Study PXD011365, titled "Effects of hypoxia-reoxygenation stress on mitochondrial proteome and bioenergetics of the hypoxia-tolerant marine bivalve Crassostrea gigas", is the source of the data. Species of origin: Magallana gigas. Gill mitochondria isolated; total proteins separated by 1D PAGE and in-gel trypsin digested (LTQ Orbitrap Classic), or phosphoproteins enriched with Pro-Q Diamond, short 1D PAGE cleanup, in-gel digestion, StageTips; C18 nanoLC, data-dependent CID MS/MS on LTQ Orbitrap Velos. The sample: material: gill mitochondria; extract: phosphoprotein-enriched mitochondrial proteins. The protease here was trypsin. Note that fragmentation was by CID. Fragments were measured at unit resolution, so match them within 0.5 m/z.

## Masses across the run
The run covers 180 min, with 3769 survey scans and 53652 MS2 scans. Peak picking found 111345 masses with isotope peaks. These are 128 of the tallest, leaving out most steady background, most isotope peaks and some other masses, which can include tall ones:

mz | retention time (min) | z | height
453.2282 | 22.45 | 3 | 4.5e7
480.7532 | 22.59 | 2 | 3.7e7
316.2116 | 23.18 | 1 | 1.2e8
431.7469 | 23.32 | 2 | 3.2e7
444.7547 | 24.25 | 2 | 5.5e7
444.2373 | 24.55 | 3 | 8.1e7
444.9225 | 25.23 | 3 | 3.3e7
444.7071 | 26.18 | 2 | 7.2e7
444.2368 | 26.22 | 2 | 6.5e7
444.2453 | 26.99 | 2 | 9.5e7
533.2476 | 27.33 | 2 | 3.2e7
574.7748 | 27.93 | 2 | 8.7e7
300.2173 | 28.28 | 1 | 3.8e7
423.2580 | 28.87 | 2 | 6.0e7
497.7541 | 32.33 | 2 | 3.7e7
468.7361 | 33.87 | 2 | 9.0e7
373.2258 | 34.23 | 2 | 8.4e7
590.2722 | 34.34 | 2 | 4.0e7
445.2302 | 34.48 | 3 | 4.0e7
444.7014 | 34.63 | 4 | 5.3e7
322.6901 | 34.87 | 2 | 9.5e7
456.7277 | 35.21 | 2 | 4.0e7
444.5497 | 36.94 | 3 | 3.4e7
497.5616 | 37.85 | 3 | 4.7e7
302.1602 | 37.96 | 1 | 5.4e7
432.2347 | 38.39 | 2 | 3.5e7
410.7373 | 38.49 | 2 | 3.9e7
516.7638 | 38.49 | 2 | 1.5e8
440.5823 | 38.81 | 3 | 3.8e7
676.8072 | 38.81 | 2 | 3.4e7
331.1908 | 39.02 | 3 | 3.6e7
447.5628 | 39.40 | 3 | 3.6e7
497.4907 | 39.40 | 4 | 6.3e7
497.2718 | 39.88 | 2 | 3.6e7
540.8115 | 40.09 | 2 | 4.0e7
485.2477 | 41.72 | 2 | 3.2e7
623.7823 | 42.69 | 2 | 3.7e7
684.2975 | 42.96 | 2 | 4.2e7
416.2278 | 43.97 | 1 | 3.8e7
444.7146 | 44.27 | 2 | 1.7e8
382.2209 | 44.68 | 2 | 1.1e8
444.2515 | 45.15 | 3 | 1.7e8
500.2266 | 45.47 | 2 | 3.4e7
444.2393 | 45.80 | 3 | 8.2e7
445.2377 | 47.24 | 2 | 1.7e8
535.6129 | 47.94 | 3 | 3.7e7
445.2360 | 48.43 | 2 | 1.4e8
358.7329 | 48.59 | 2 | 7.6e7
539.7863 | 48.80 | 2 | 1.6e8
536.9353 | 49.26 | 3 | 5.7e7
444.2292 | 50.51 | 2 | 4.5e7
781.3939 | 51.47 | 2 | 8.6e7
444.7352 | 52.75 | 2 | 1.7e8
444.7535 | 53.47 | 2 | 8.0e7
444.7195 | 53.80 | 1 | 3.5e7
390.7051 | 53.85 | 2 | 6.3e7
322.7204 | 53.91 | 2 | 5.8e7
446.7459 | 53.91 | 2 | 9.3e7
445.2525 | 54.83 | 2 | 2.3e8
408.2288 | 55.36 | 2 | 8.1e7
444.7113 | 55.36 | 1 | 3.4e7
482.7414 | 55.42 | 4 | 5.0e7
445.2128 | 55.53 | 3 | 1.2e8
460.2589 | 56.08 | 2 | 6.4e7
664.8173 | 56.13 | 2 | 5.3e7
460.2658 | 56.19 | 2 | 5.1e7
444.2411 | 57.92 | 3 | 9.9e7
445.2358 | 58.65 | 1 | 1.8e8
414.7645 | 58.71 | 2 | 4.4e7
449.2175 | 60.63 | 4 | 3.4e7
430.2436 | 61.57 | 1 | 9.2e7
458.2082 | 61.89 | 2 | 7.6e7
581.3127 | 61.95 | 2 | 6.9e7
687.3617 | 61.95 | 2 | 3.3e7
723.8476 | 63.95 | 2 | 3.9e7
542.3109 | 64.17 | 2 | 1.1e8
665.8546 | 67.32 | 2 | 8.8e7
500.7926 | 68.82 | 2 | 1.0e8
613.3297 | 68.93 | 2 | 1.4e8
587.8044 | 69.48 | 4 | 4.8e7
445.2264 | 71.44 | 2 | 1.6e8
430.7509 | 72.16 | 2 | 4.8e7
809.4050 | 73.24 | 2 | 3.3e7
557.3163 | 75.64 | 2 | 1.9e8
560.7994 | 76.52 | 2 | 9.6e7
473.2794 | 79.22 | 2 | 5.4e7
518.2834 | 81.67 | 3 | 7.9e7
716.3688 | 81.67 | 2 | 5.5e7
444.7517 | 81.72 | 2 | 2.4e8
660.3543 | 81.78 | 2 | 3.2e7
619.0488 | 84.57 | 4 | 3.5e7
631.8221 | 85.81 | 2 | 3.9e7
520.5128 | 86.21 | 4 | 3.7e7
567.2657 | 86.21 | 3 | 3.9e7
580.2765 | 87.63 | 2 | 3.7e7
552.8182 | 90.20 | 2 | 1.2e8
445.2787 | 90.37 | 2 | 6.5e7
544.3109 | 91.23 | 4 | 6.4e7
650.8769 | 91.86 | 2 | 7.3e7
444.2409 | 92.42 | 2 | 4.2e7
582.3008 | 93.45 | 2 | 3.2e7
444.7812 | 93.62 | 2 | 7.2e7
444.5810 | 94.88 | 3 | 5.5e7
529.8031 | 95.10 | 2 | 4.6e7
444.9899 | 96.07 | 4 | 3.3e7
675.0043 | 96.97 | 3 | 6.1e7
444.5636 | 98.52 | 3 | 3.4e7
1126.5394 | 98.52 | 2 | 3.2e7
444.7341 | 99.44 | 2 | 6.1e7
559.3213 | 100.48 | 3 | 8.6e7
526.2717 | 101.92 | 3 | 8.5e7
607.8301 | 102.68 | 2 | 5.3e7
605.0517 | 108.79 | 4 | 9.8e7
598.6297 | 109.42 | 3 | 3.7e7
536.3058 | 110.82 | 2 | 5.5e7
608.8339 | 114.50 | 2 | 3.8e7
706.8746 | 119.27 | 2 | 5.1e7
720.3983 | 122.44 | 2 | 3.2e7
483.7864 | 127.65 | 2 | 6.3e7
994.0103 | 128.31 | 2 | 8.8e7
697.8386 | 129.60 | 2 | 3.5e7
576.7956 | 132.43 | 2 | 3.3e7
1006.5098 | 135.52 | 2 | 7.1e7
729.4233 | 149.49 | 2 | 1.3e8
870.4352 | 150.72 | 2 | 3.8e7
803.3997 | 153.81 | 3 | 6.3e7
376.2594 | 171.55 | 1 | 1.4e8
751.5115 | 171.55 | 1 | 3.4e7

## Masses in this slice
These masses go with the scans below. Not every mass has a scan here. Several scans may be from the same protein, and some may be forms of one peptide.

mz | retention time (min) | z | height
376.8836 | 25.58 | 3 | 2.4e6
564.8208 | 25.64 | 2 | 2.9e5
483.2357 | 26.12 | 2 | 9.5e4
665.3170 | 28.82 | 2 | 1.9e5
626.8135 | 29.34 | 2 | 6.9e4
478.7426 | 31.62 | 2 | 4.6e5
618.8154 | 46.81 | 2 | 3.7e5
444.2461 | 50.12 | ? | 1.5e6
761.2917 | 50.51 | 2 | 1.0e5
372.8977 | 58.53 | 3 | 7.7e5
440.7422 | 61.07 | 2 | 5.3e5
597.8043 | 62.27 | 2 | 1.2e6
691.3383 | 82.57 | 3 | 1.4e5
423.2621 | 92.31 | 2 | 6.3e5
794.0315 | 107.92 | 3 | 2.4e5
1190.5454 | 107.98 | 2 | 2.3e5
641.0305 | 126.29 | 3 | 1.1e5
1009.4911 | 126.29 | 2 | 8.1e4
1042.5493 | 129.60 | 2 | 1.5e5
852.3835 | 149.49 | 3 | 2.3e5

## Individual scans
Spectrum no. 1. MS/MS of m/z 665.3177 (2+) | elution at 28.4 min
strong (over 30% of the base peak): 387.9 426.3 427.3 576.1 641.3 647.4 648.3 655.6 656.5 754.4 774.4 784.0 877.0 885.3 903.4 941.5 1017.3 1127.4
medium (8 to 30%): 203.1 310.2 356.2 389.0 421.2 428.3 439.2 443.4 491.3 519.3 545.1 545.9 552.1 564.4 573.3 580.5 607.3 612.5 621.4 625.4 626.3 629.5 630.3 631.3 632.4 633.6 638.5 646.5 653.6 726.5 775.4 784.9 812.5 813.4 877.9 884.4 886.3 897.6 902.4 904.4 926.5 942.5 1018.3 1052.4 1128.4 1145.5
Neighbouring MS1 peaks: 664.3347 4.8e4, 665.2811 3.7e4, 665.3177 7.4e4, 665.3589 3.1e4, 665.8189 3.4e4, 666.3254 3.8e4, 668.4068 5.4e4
Best match: AIKNPTEGN(deam)GGSPS [good]
Identified fragments:
y2	203.1
y6	519.3
y7	576.1
y10	903.4
y11	1017.3
y12	1145.5
y12++	573.3
b6	625.4
b7	754.4
b9	926.5
b12	1127.4
b6-H2O	607.3
b12++ or y12-H2O++	564.4
precursor-H2O++	656.5
y10 isotope	904.4
y11 isotope	1018.3
b12 isotope	1128.4

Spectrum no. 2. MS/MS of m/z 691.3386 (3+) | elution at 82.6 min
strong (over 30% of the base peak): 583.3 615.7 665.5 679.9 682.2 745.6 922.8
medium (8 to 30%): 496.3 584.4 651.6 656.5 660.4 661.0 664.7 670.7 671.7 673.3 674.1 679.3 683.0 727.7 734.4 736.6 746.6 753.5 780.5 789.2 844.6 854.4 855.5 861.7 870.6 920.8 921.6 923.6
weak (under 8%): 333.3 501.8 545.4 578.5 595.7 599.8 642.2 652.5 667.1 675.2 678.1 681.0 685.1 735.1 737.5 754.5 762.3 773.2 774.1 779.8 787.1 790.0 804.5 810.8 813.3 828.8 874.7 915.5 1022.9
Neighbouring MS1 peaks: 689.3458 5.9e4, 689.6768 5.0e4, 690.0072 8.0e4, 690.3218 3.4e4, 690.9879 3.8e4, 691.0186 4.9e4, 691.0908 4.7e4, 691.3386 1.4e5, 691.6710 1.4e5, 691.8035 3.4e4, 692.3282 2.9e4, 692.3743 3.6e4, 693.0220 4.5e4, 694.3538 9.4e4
Best match: RIGVFGENESTEGLSYTGR [good]
Identified fragments:
y3	333.3
y4	496.3
y5	583.3
y7	753.5
b9++	501.8
b12++	660.4
b14++	745.6
b15++	789.2
b16++	870.6
b17++	920.8
b12-H2O++	651.6
b13-H2O++	679.9
b16-H2O++	861.7
y5 isotope	584.4
y7 isotope	754.5

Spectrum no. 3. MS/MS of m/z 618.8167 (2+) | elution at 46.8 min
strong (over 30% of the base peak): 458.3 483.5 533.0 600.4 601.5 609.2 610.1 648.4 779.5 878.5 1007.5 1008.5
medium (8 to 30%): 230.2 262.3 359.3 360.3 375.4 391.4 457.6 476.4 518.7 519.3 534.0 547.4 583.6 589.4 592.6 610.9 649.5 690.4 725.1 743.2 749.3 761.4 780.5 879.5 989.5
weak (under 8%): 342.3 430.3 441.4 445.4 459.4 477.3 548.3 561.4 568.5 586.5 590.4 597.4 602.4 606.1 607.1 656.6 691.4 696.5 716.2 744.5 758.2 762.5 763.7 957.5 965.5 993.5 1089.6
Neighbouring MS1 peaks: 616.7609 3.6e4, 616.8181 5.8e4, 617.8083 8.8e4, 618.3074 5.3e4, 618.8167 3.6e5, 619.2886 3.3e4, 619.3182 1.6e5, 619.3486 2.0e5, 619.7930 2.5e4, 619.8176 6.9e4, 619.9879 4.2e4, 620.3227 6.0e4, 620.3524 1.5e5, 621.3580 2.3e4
Best match: TQEVMTATISR [firm]
Identified fragments:
y2	262.3
y3	375.4
y4	476.4
y5	547.4
y6	648.4
y7	779.5
y8	878.5
y9	1007.5
y10++	568.5
b2	230.2
b3	359.3
b4	458.3
b5	589.4
b6	690.4
b7	761.4
y9-H2O	989.5
b3-NH3	342.3
b4-NH3	441.4
b7-NH3	744.5
b9-H2O	957.5
a4	430.3
a5	561.4
precursor-H2O++	610.1
y4 isotope	477.3
y5 isotope	548.3
b5 isotope	590.4
y6 isotope	649.5
y7 isotope	780.5
y8 isotope	879.5
y9 isotope	1008.5

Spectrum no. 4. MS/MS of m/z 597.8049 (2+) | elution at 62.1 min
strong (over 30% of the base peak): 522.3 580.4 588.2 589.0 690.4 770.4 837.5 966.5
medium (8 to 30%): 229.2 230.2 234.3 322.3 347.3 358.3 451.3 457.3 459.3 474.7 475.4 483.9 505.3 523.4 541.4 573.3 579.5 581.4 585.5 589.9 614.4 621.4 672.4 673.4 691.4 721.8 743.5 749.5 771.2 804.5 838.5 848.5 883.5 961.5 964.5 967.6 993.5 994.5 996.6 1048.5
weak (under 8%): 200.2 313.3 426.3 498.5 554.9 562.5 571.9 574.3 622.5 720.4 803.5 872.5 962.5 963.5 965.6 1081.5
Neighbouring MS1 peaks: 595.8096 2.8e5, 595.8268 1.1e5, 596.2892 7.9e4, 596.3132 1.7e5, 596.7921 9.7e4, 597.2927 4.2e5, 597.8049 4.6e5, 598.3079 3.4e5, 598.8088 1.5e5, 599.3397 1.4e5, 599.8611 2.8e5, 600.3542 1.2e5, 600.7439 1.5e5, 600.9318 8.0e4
Best match: LDEFSQQLSK [firm]
Identified fragments:
y2	234.3
y3	347.3
y4	475.4
y6	690.4
y7	837.5
y8	966.5
y8++	483.9
y9	1081.5
y9++	541.4
b2	229.2
b3	358.3
b4	505.3
b6	720.4
b7	848.5
b8	961.5
b9	1048.5
y4-H2O	457.3
precursor-H2O++	589.0
y6 isotope	691.4
y7 isotope	838.5
b8 isotope	962.5
y8 isotope	967.6

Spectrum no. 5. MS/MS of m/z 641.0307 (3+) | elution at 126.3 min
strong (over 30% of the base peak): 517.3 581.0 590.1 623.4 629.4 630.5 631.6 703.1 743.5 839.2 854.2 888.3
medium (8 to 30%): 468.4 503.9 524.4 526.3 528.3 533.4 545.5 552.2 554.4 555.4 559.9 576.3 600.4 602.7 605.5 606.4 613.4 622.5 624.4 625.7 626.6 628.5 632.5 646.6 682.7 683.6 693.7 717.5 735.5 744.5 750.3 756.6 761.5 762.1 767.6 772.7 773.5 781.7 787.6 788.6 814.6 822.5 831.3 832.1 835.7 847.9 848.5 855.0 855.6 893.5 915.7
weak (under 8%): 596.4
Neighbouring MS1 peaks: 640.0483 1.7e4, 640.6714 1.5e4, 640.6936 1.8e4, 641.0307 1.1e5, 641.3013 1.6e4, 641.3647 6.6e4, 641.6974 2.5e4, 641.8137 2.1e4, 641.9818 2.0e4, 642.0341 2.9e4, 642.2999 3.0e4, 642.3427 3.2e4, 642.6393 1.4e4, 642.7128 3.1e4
Best match: LIDQHTNIATALLEQIK [firm]
Identified fragments:
y4	517.3
y6	743.5
y7	814.6
y8	915.7
b7	822.5
b8++	468.4
b9++	503.9
b10++	554.4
b11++	590.1
b12++	646.6
b13++	703.1
b14++	767.6
b16++	888.3
b11-H2O++	581.0
y6 isotope	744.5

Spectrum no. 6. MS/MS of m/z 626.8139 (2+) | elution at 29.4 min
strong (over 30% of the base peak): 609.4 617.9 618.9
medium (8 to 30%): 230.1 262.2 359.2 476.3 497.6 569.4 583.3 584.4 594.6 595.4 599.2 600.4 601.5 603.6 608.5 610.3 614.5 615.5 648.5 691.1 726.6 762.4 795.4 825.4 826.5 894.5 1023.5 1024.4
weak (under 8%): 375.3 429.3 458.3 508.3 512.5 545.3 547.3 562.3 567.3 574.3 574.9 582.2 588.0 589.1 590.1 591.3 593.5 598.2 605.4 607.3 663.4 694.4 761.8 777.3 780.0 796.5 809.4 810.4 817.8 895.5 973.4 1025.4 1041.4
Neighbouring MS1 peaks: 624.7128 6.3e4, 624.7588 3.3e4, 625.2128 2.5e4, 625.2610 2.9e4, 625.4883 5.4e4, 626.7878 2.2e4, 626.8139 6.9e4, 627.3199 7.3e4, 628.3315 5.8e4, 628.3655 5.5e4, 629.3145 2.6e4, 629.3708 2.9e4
Against scan 3, this peptide measures about 15.99 Da heavier. The peaks in common include scan 3's b2, b3, y2, y3, y4, y5 and y6. Shifted by that mass: scan 3's b7 to 777.3, y7 to 795.4, y8 to 894.5, y9 to 1023.5.
Best match: TQEVM(ox)TATISR [firm]
Identified fragments:
y2	262.2
y3	375.3
y4	476.3
y5	547.3
y6	648.5
y7	795.4
y8	894.5
y9	1023.5
y9++	512.5
b2	230.1
b3	359.2
b7	777.3
b9-H2O	973.4
precursor-H2O++	617.9
y7 isotope	796.5
y8 isotope	895.5
y9 isotope	1024.4

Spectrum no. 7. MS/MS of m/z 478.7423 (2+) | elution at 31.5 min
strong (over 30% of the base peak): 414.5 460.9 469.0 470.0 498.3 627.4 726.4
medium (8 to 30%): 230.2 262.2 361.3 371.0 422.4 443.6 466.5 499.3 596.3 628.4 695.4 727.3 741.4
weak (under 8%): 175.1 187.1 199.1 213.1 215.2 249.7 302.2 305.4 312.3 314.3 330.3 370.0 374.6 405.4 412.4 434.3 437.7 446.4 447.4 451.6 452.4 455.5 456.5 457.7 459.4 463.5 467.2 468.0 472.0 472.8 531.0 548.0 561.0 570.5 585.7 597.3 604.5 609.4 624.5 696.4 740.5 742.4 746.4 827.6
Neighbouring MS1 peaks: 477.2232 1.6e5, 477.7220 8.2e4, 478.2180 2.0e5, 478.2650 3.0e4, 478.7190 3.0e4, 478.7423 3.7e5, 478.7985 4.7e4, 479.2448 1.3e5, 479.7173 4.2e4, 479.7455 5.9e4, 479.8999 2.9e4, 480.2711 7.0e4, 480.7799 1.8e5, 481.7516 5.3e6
Best match: (ac)-SSLEHVSR [firm]
Identified fragments:
y1	175.1
y2	262.2
y3	361.3
y4	498.3
y5	627.4
y6	740.5
y6++	371.0
y7++	414.5
b3	330.3
b5	596.3
b6	695.4
y5-H2O	609.4
b2-H2O	199.1
b3-H2O	312.3
a3	302.2
y4 isotope	499.3
b5 isotope	597.3
y5 isotope	628.4
b6 isotope	696.4

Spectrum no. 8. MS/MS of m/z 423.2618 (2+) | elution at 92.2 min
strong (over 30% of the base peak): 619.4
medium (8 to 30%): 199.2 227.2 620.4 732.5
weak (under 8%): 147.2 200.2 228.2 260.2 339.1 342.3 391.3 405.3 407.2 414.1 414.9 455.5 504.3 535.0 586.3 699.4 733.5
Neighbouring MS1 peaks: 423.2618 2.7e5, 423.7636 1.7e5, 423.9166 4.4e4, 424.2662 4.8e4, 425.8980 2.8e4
Best match: LLDIMIK [fair]; or LLDIMLK [speculative]
These differ only by I and L, which have the same mass.
Identified fragments, assuming the first:
y1	147.2
y2	260.2
y3	391.3
y4	504.3
y5	619.4
y6	732.5
b2	227.2
b3	342.3
b5	586.3
b6	699.4
a2	199.2
y5 isotope	620.4
y6 isotope	733.5

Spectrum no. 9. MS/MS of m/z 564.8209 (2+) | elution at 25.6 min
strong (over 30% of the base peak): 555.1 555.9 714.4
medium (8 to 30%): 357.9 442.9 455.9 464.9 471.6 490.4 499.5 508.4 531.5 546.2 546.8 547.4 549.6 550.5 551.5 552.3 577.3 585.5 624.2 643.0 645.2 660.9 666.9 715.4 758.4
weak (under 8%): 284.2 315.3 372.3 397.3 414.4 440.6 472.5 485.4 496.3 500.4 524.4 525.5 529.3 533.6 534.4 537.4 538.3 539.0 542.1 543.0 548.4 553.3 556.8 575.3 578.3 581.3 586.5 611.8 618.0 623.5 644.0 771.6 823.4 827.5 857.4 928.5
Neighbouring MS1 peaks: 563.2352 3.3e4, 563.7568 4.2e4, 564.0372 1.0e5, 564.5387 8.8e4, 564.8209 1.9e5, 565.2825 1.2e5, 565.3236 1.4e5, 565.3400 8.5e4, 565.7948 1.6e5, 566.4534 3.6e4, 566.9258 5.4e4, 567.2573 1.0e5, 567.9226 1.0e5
Best match: ISTIHSTTLR [firm]
Identified fragments:
y4	490.4
y5	577.3
y6	714.4
y6++	357.9
y7	827.5
y8	928.5
y8++	464.9
y9++	508.4
b5	552.3
y3-NH3	372.3
b3-H2O	284.2
b4-H2O	397.3
b5-H2O	534.4
b8-H2O	823.4
precursor-H2O++	555.9
b5 isotope	553.3
y5 isotope	578.3
y6 isotope	715.4

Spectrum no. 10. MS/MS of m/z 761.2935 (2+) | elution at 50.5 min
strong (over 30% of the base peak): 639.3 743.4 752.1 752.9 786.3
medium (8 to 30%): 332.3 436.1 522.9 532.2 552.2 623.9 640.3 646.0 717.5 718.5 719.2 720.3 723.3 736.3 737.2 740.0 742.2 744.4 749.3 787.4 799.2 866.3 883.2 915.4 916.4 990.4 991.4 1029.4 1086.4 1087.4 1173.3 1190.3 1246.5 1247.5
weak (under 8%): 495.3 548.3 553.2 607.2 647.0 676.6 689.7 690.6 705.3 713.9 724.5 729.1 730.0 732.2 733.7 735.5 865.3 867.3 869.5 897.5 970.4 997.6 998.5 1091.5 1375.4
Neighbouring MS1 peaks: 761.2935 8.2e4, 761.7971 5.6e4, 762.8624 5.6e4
Best match: C(cam)DC(cam)GNEFSGYGQK [firm]
Identified fragments:
y3	332.3
y4	495.3
y5	552.2
y6	639.3
y7	786.3
y8	915.4
y9	1029.4
y10	1086.4
y11	1246.5
y11++	623.9
b3	436.1
b5	607.2
b6	736.3
b7	883.2
b8	970.4
b10	1190.3
b12	1375.4
y8-H2O	897.5
b6-NH3	719.2
b7-H2O	865.3
b7-NH3	866.3
b10-NH3	1173.3
precursor-H2O++	752.1
y5 isotope	553.2
y6 isotope	640.3
b6-NH3 isotope	720.3
y7 isotope	787.4
b7-NH3 isotope	867.3
y8 isotope	916.4
y10 isotope	1087.4

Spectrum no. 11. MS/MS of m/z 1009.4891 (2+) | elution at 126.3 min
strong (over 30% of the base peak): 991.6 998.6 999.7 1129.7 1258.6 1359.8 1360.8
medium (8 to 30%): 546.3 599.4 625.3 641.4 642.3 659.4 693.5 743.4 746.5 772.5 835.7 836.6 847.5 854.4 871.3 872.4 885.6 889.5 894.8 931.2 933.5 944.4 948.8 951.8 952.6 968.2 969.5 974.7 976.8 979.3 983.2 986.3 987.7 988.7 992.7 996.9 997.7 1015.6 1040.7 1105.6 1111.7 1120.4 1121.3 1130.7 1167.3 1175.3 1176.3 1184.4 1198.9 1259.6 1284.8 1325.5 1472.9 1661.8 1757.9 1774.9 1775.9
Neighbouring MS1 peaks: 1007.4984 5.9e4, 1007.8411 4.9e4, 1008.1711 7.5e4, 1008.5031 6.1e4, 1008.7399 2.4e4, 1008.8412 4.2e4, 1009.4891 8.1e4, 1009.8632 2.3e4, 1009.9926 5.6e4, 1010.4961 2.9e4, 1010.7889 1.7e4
Best match: NDNSDITENPATFLELPK [firm]
Identified fragments:
y5	599.4
y6	746.5
y7	847.5
y9	1015.6
y10	1129.7
y11	1258.6
y12	1359.8
y13	1472.9
b5	546.3
b6	659.4
b8	889.5
b15	1661.8
b16	1774.9
y9-H2O	997.7
y9-NH3	998.6
y10-H2O	1111.7
b6-H2O	641.4
b6-NH3	642.3
b7-NH3	743.4
b8-H2O	871.3
b8-NH3	872.4
b9-NH3	986.3
b16-NH3	1757.9
y9-NH3 isotope	999.7
y10 isotope	1130.7
y11 isotope	1259.6
y12 isotope	1360.8
b16 isotope	1775.9

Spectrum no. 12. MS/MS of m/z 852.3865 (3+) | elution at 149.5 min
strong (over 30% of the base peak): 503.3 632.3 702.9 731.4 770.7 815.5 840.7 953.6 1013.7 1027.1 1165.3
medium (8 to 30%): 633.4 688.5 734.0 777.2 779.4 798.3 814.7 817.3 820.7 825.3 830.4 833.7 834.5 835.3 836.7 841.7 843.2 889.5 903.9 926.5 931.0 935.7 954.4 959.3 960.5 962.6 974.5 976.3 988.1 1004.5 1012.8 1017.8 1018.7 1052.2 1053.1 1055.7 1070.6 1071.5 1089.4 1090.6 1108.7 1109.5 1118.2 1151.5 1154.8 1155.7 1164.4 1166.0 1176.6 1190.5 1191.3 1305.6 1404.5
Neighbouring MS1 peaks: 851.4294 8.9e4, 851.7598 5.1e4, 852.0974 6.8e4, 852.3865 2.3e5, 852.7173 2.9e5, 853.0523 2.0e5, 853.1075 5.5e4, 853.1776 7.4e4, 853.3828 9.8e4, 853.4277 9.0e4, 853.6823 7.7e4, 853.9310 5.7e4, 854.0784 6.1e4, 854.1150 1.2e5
Best match: SDNEGDTQELTDVFDGTVESLQR [firm]
Identified fragments:
y4	503.3
y5	632.3
y6	731.4
y8	889.5
y9	1004.5
y10	1151.5
y13++	734.0
y19++	1055.7
b9	976.3
b10	1089.4
b11	1190.5
b12	1305.6
b13	1404.5
b13++	702.9
b18++	962.6
b20++	1070.6
b9-NH3	959.3
b17-H2O++	903.9
b18-H2O++	953.6
y18++ or b19++	1027.1
y5 isotope	633.4

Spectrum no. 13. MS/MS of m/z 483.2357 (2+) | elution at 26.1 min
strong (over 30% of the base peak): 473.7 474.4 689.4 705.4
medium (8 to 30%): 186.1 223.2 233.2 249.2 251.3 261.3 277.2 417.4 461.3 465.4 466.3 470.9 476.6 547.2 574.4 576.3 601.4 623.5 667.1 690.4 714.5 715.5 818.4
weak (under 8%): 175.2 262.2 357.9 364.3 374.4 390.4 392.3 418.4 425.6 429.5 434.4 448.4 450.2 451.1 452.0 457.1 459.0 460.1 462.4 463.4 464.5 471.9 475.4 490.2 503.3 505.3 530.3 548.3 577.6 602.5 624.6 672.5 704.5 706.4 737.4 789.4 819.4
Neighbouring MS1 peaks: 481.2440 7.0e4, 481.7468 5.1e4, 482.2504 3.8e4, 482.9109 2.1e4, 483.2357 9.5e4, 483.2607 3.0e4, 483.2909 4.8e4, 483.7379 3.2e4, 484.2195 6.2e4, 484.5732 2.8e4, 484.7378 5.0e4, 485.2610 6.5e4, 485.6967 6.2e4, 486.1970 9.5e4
Best match: FIEANESR [good]
Identified fragments:
y1	175.2
y4	505.3
y5	576.3
y6	705.4
y7	818.4
b2	261.3
b3	390.4
b4	461.3
b6	704.5
a2	233.2
precursor-H2O++	474.4
y6 isotope	706.4
y7 isotope	819.4

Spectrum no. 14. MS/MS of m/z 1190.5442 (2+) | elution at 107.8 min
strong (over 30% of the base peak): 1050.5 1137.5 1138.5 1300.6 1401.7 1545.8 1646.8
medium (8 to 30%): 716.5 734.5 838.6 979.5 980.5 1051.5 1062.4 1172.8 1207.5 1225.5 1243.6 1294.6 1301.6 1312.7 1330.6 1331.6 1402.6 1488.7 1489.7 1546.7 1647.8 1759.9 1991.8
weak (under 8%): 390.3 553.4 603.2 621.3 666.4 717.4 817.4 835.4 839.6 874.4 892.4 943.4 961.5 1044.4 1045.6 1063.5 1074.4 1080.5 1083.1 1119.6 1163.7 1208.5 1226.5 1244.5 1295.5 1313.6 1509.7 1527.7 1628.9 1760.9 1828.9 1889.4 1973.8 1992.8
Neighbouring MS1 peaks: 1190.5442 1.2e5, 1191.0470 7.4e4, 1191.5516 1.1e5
Best match: TDQFEITGSTYSPDGDLYVGSK [firm]
Identified fragments:
y4	390.3
y5	553.4
y6	666.4
y8	838.6
y10	1050.5
y11	1137.5
y12	1300.6
y13	1401.7
y14	1488.7
y15	1545.8
y16	1646.8
y17	1759.9
b5	621.3
b6	734.5
b7	835.4
b8	892.4
b9	979.5
b10	1080.5
b11	1243.6
b12	1330.6
y11-H2O	1119.6
y15-H2O	1527.7
y16-H2O	1628.9
b5-H2O	603.2
b6-H2O	716.5
b7-H2O	817.4
b8-H2O	874.4
b9-H2O	961.5
b10-H2O	1062.4
b11-H2O	1225.5
b12-H2O	1312.7
b18-NH3	1973.8
y8 isotope	839.6
y10 isotope	1051.5
y11 isotope	1138.5
b11 isotope	1244.5
y12 isotope	1301.6
b12 isotope	1331.6
y13 isotope	1402.6
y14 isotope	1489.7
y15 isotope	1546.7
y16 isotope	1647.8
y17 isotope	1760.9

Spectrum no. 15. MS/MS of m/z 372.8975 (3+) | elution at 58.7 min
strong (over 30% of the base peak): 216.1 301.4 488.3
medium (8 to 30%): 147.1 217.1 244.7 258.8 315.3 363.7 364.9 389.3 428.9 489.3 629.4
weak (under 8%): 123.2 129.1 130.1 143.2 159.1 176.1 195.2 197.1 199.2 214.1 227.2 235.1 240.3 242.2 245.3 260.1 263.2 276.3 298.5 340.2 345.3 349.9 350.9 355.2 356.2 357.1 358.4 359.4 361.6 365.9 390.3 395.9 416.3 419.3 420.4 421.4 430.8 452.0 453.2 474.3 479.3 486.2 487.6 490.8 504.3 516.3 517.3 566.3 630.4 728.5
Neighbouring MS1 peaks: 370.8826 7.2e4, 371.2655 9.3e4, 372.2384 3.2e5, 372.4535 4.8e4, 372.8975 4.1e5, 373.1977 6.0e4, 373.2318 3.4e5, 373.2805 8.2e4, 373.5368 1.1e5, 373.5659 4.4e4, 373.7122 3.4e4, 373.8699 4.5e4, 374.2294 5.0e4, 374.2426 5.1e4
Best match: YRVPIVIEK [firm]
Identified fragments:
y1	147.1
y2	276.3
y3	389.3
y4	488.3
y4++	244.7
y5++	301.4
y6++	349.9
b3	419.3
b4	516.3
b4++	258.8
b5	629.4
b5++	315.3
b6	728.5
b6++	364.9
b7++	421.4
y1-H2O	129.1
y1-NH3	130.1
b3 isotope	420.4
y4 isotope	489.3
b5 isotope	630.4

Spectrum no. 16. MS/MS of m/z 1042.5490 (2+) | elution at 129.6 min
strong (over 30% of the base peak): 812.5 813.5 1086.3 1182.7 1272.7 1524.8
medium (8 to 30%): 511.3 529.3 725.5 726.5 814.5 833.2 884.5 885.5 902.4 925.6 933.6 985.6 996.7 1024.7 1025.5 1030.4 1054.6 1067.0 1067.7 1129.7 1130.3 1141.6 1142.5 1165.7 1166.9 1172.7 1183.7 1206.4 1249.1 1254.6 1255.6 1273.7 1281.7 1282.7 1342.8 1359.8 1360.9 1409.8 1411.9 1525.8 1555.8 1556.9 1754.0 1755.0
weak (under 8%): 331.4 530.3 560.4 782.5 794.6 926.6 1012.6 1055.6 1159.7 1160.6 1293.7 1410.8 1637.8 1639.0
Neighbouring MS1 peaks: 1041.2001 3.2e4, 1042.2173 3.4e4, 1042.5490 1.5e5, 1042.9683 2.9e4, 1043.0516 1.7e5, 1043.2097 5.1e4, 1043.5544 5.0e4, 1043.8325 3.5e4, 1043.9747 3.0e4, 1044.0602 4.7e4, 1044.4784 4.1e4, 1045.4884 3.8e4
Best match: EFGLIDQVQEISPVPTPSK [firm]
Identified fragments:
y3	331.4
y5	529.3
y7	725.5
y8	812.5
y9	925.6
y10	1054.6
y11	1182.7
y12	1281.7
y13	1409.8
y14	1524.8
y15	1637.8
b5	560.4
b8	902.4
b10	1159.7
b11	1272.7
b12	1359.8
b14	1555.8
b16	1754.0
y5-H2O	511.3
y11-NH3	1165.7
b8-H2O	884.5
b9-H2O	1012.6
b10-H2O	1141.6
b11-H2O	1254.6
y5 isotope	530.3
y7 isotope	726.5
y8 isotope	813.5
y9 isotope	926.6
y10 isotope	1055.6
b10 isotope	1160.6
y11 isotope	1183.7
b11 isotope	1273.7
y12 isotope	1282.7
b12 isotope	1360.9
y13 isotope	1410.8
y14 isotope	1525.8
b14 isotope	1556.9
y15 isotope	1639.0
b16 isotope	1755.0

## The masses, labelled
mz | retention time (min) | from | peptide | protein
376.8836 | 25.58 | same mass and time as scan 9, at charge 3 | ISTIHSTTLR | Calcium-transporting ATPase (K1QA13)
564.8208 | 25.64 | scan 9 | ISTIHSTTLR | Calcium-transporting ATPase (K1QA13)
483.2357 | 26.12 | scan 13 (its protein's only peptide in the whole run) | FIEANESR | LEM domain-containing protein (A0A8W8M5E9) (rests on one peptide)
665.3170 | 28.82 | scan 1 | AIKNPTEGN(deam)GGSPS | Succinate dehydrogenase assembly factor 3 (K1PRJ9)
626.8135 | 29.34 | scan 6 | TQEVM(ox)TATISR | Uncharacterized protein (A0A8W8MI54)
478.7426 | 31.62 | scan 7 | (ac)-SSLEHVSR | Succinate dehydrogenase assembly factor 3 (K1PRJ9)
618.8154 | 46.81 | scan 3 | TQEVMTATISR | Uncharacterized protein (A0A8W8MI54)
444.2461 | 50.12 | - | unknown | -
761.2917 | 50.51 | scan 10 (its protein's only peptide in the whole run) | C(cam)DC(cam)GNEFSGYGQK | Uncharacterized protein (A0A8W8JQI7) (rests on one peptide)
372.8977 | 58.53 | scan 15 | YRVPIVIEK | ATP-dependent Clp protease proteolytic subunit (A0A8W8NZ67)
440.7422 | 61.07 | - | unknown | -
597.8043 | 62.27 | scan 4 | LDEFSQQLSK | Calcium-transporting ATPase (K1QA13)
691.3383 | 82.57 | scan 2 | RIGVFGENESTEGLSYTGR | Calcium-transporting ATPase (K1QA13)
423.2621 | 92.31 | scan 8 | LLDIMIK (I or L uncertain) | Uncharacterized protein (A0A8W8MI54)
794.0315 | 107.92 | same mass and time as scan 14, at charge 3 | TDQFEITGSTYSPDGDLYVGSK | Calcium-transporting ATPase (K1QA13)
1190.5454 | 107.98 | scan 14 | TDQFEITGSTYSPDGDLYVGSK | Calcium-transporting ATPase (K1QA13)
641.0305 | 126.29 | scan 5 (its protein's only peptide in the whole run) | LIDQHTNIATALLEQIK | Sec1 family domain-containing protein 1 (K1R2S3) (rests on one peptide)
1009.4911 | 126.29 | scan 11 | NDNSDITENPATFLELPK | G-protein coupled receptor 133 (A0A8W8NH01)
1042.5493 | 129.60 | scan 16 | EFGLIDQVQEISPVPTPSK | ATP-dependent Clp protease proteolytic subunit (A0A8W8NZ67)
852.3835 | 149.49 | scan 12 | SDNEGDTQELTDVFDGTVESLQR | Uncharacterized protein (A0A8W8MI54)

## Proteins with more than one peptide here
- Scans 1 and 7: 2 peptides of Succinate dehydrogenase assembly factor 3 (CGI_10003910, K1PRJ9, Magallana gigas). These scans cover residues 2-9 and 104-117 of its 117 residues.
- Scans 2, 4, 9 and 14: 4 peptides of Calcium-transporting ATPase (CGI_10022016, K1QA13, Magallana gigas). These scans cover residues 165-174, 232-241, 361-382 and 619-637 of its 1002 residues.
- Scans 3, 6, 8 and 12: 3 peptides of Uncharacterized protein (A0A8W8MI54, Magallana gigas). These scans cover residues 510-532, 560-570 and 676-682 of its 726 residues.
- Scans 15 and 16: 2 peptides of ATP-dependent Clp protease proteolytic subunit (A0A8W8NZ67, Magallana gigas). These scans cover residues 25-33 and 205-223 of its 224 residues.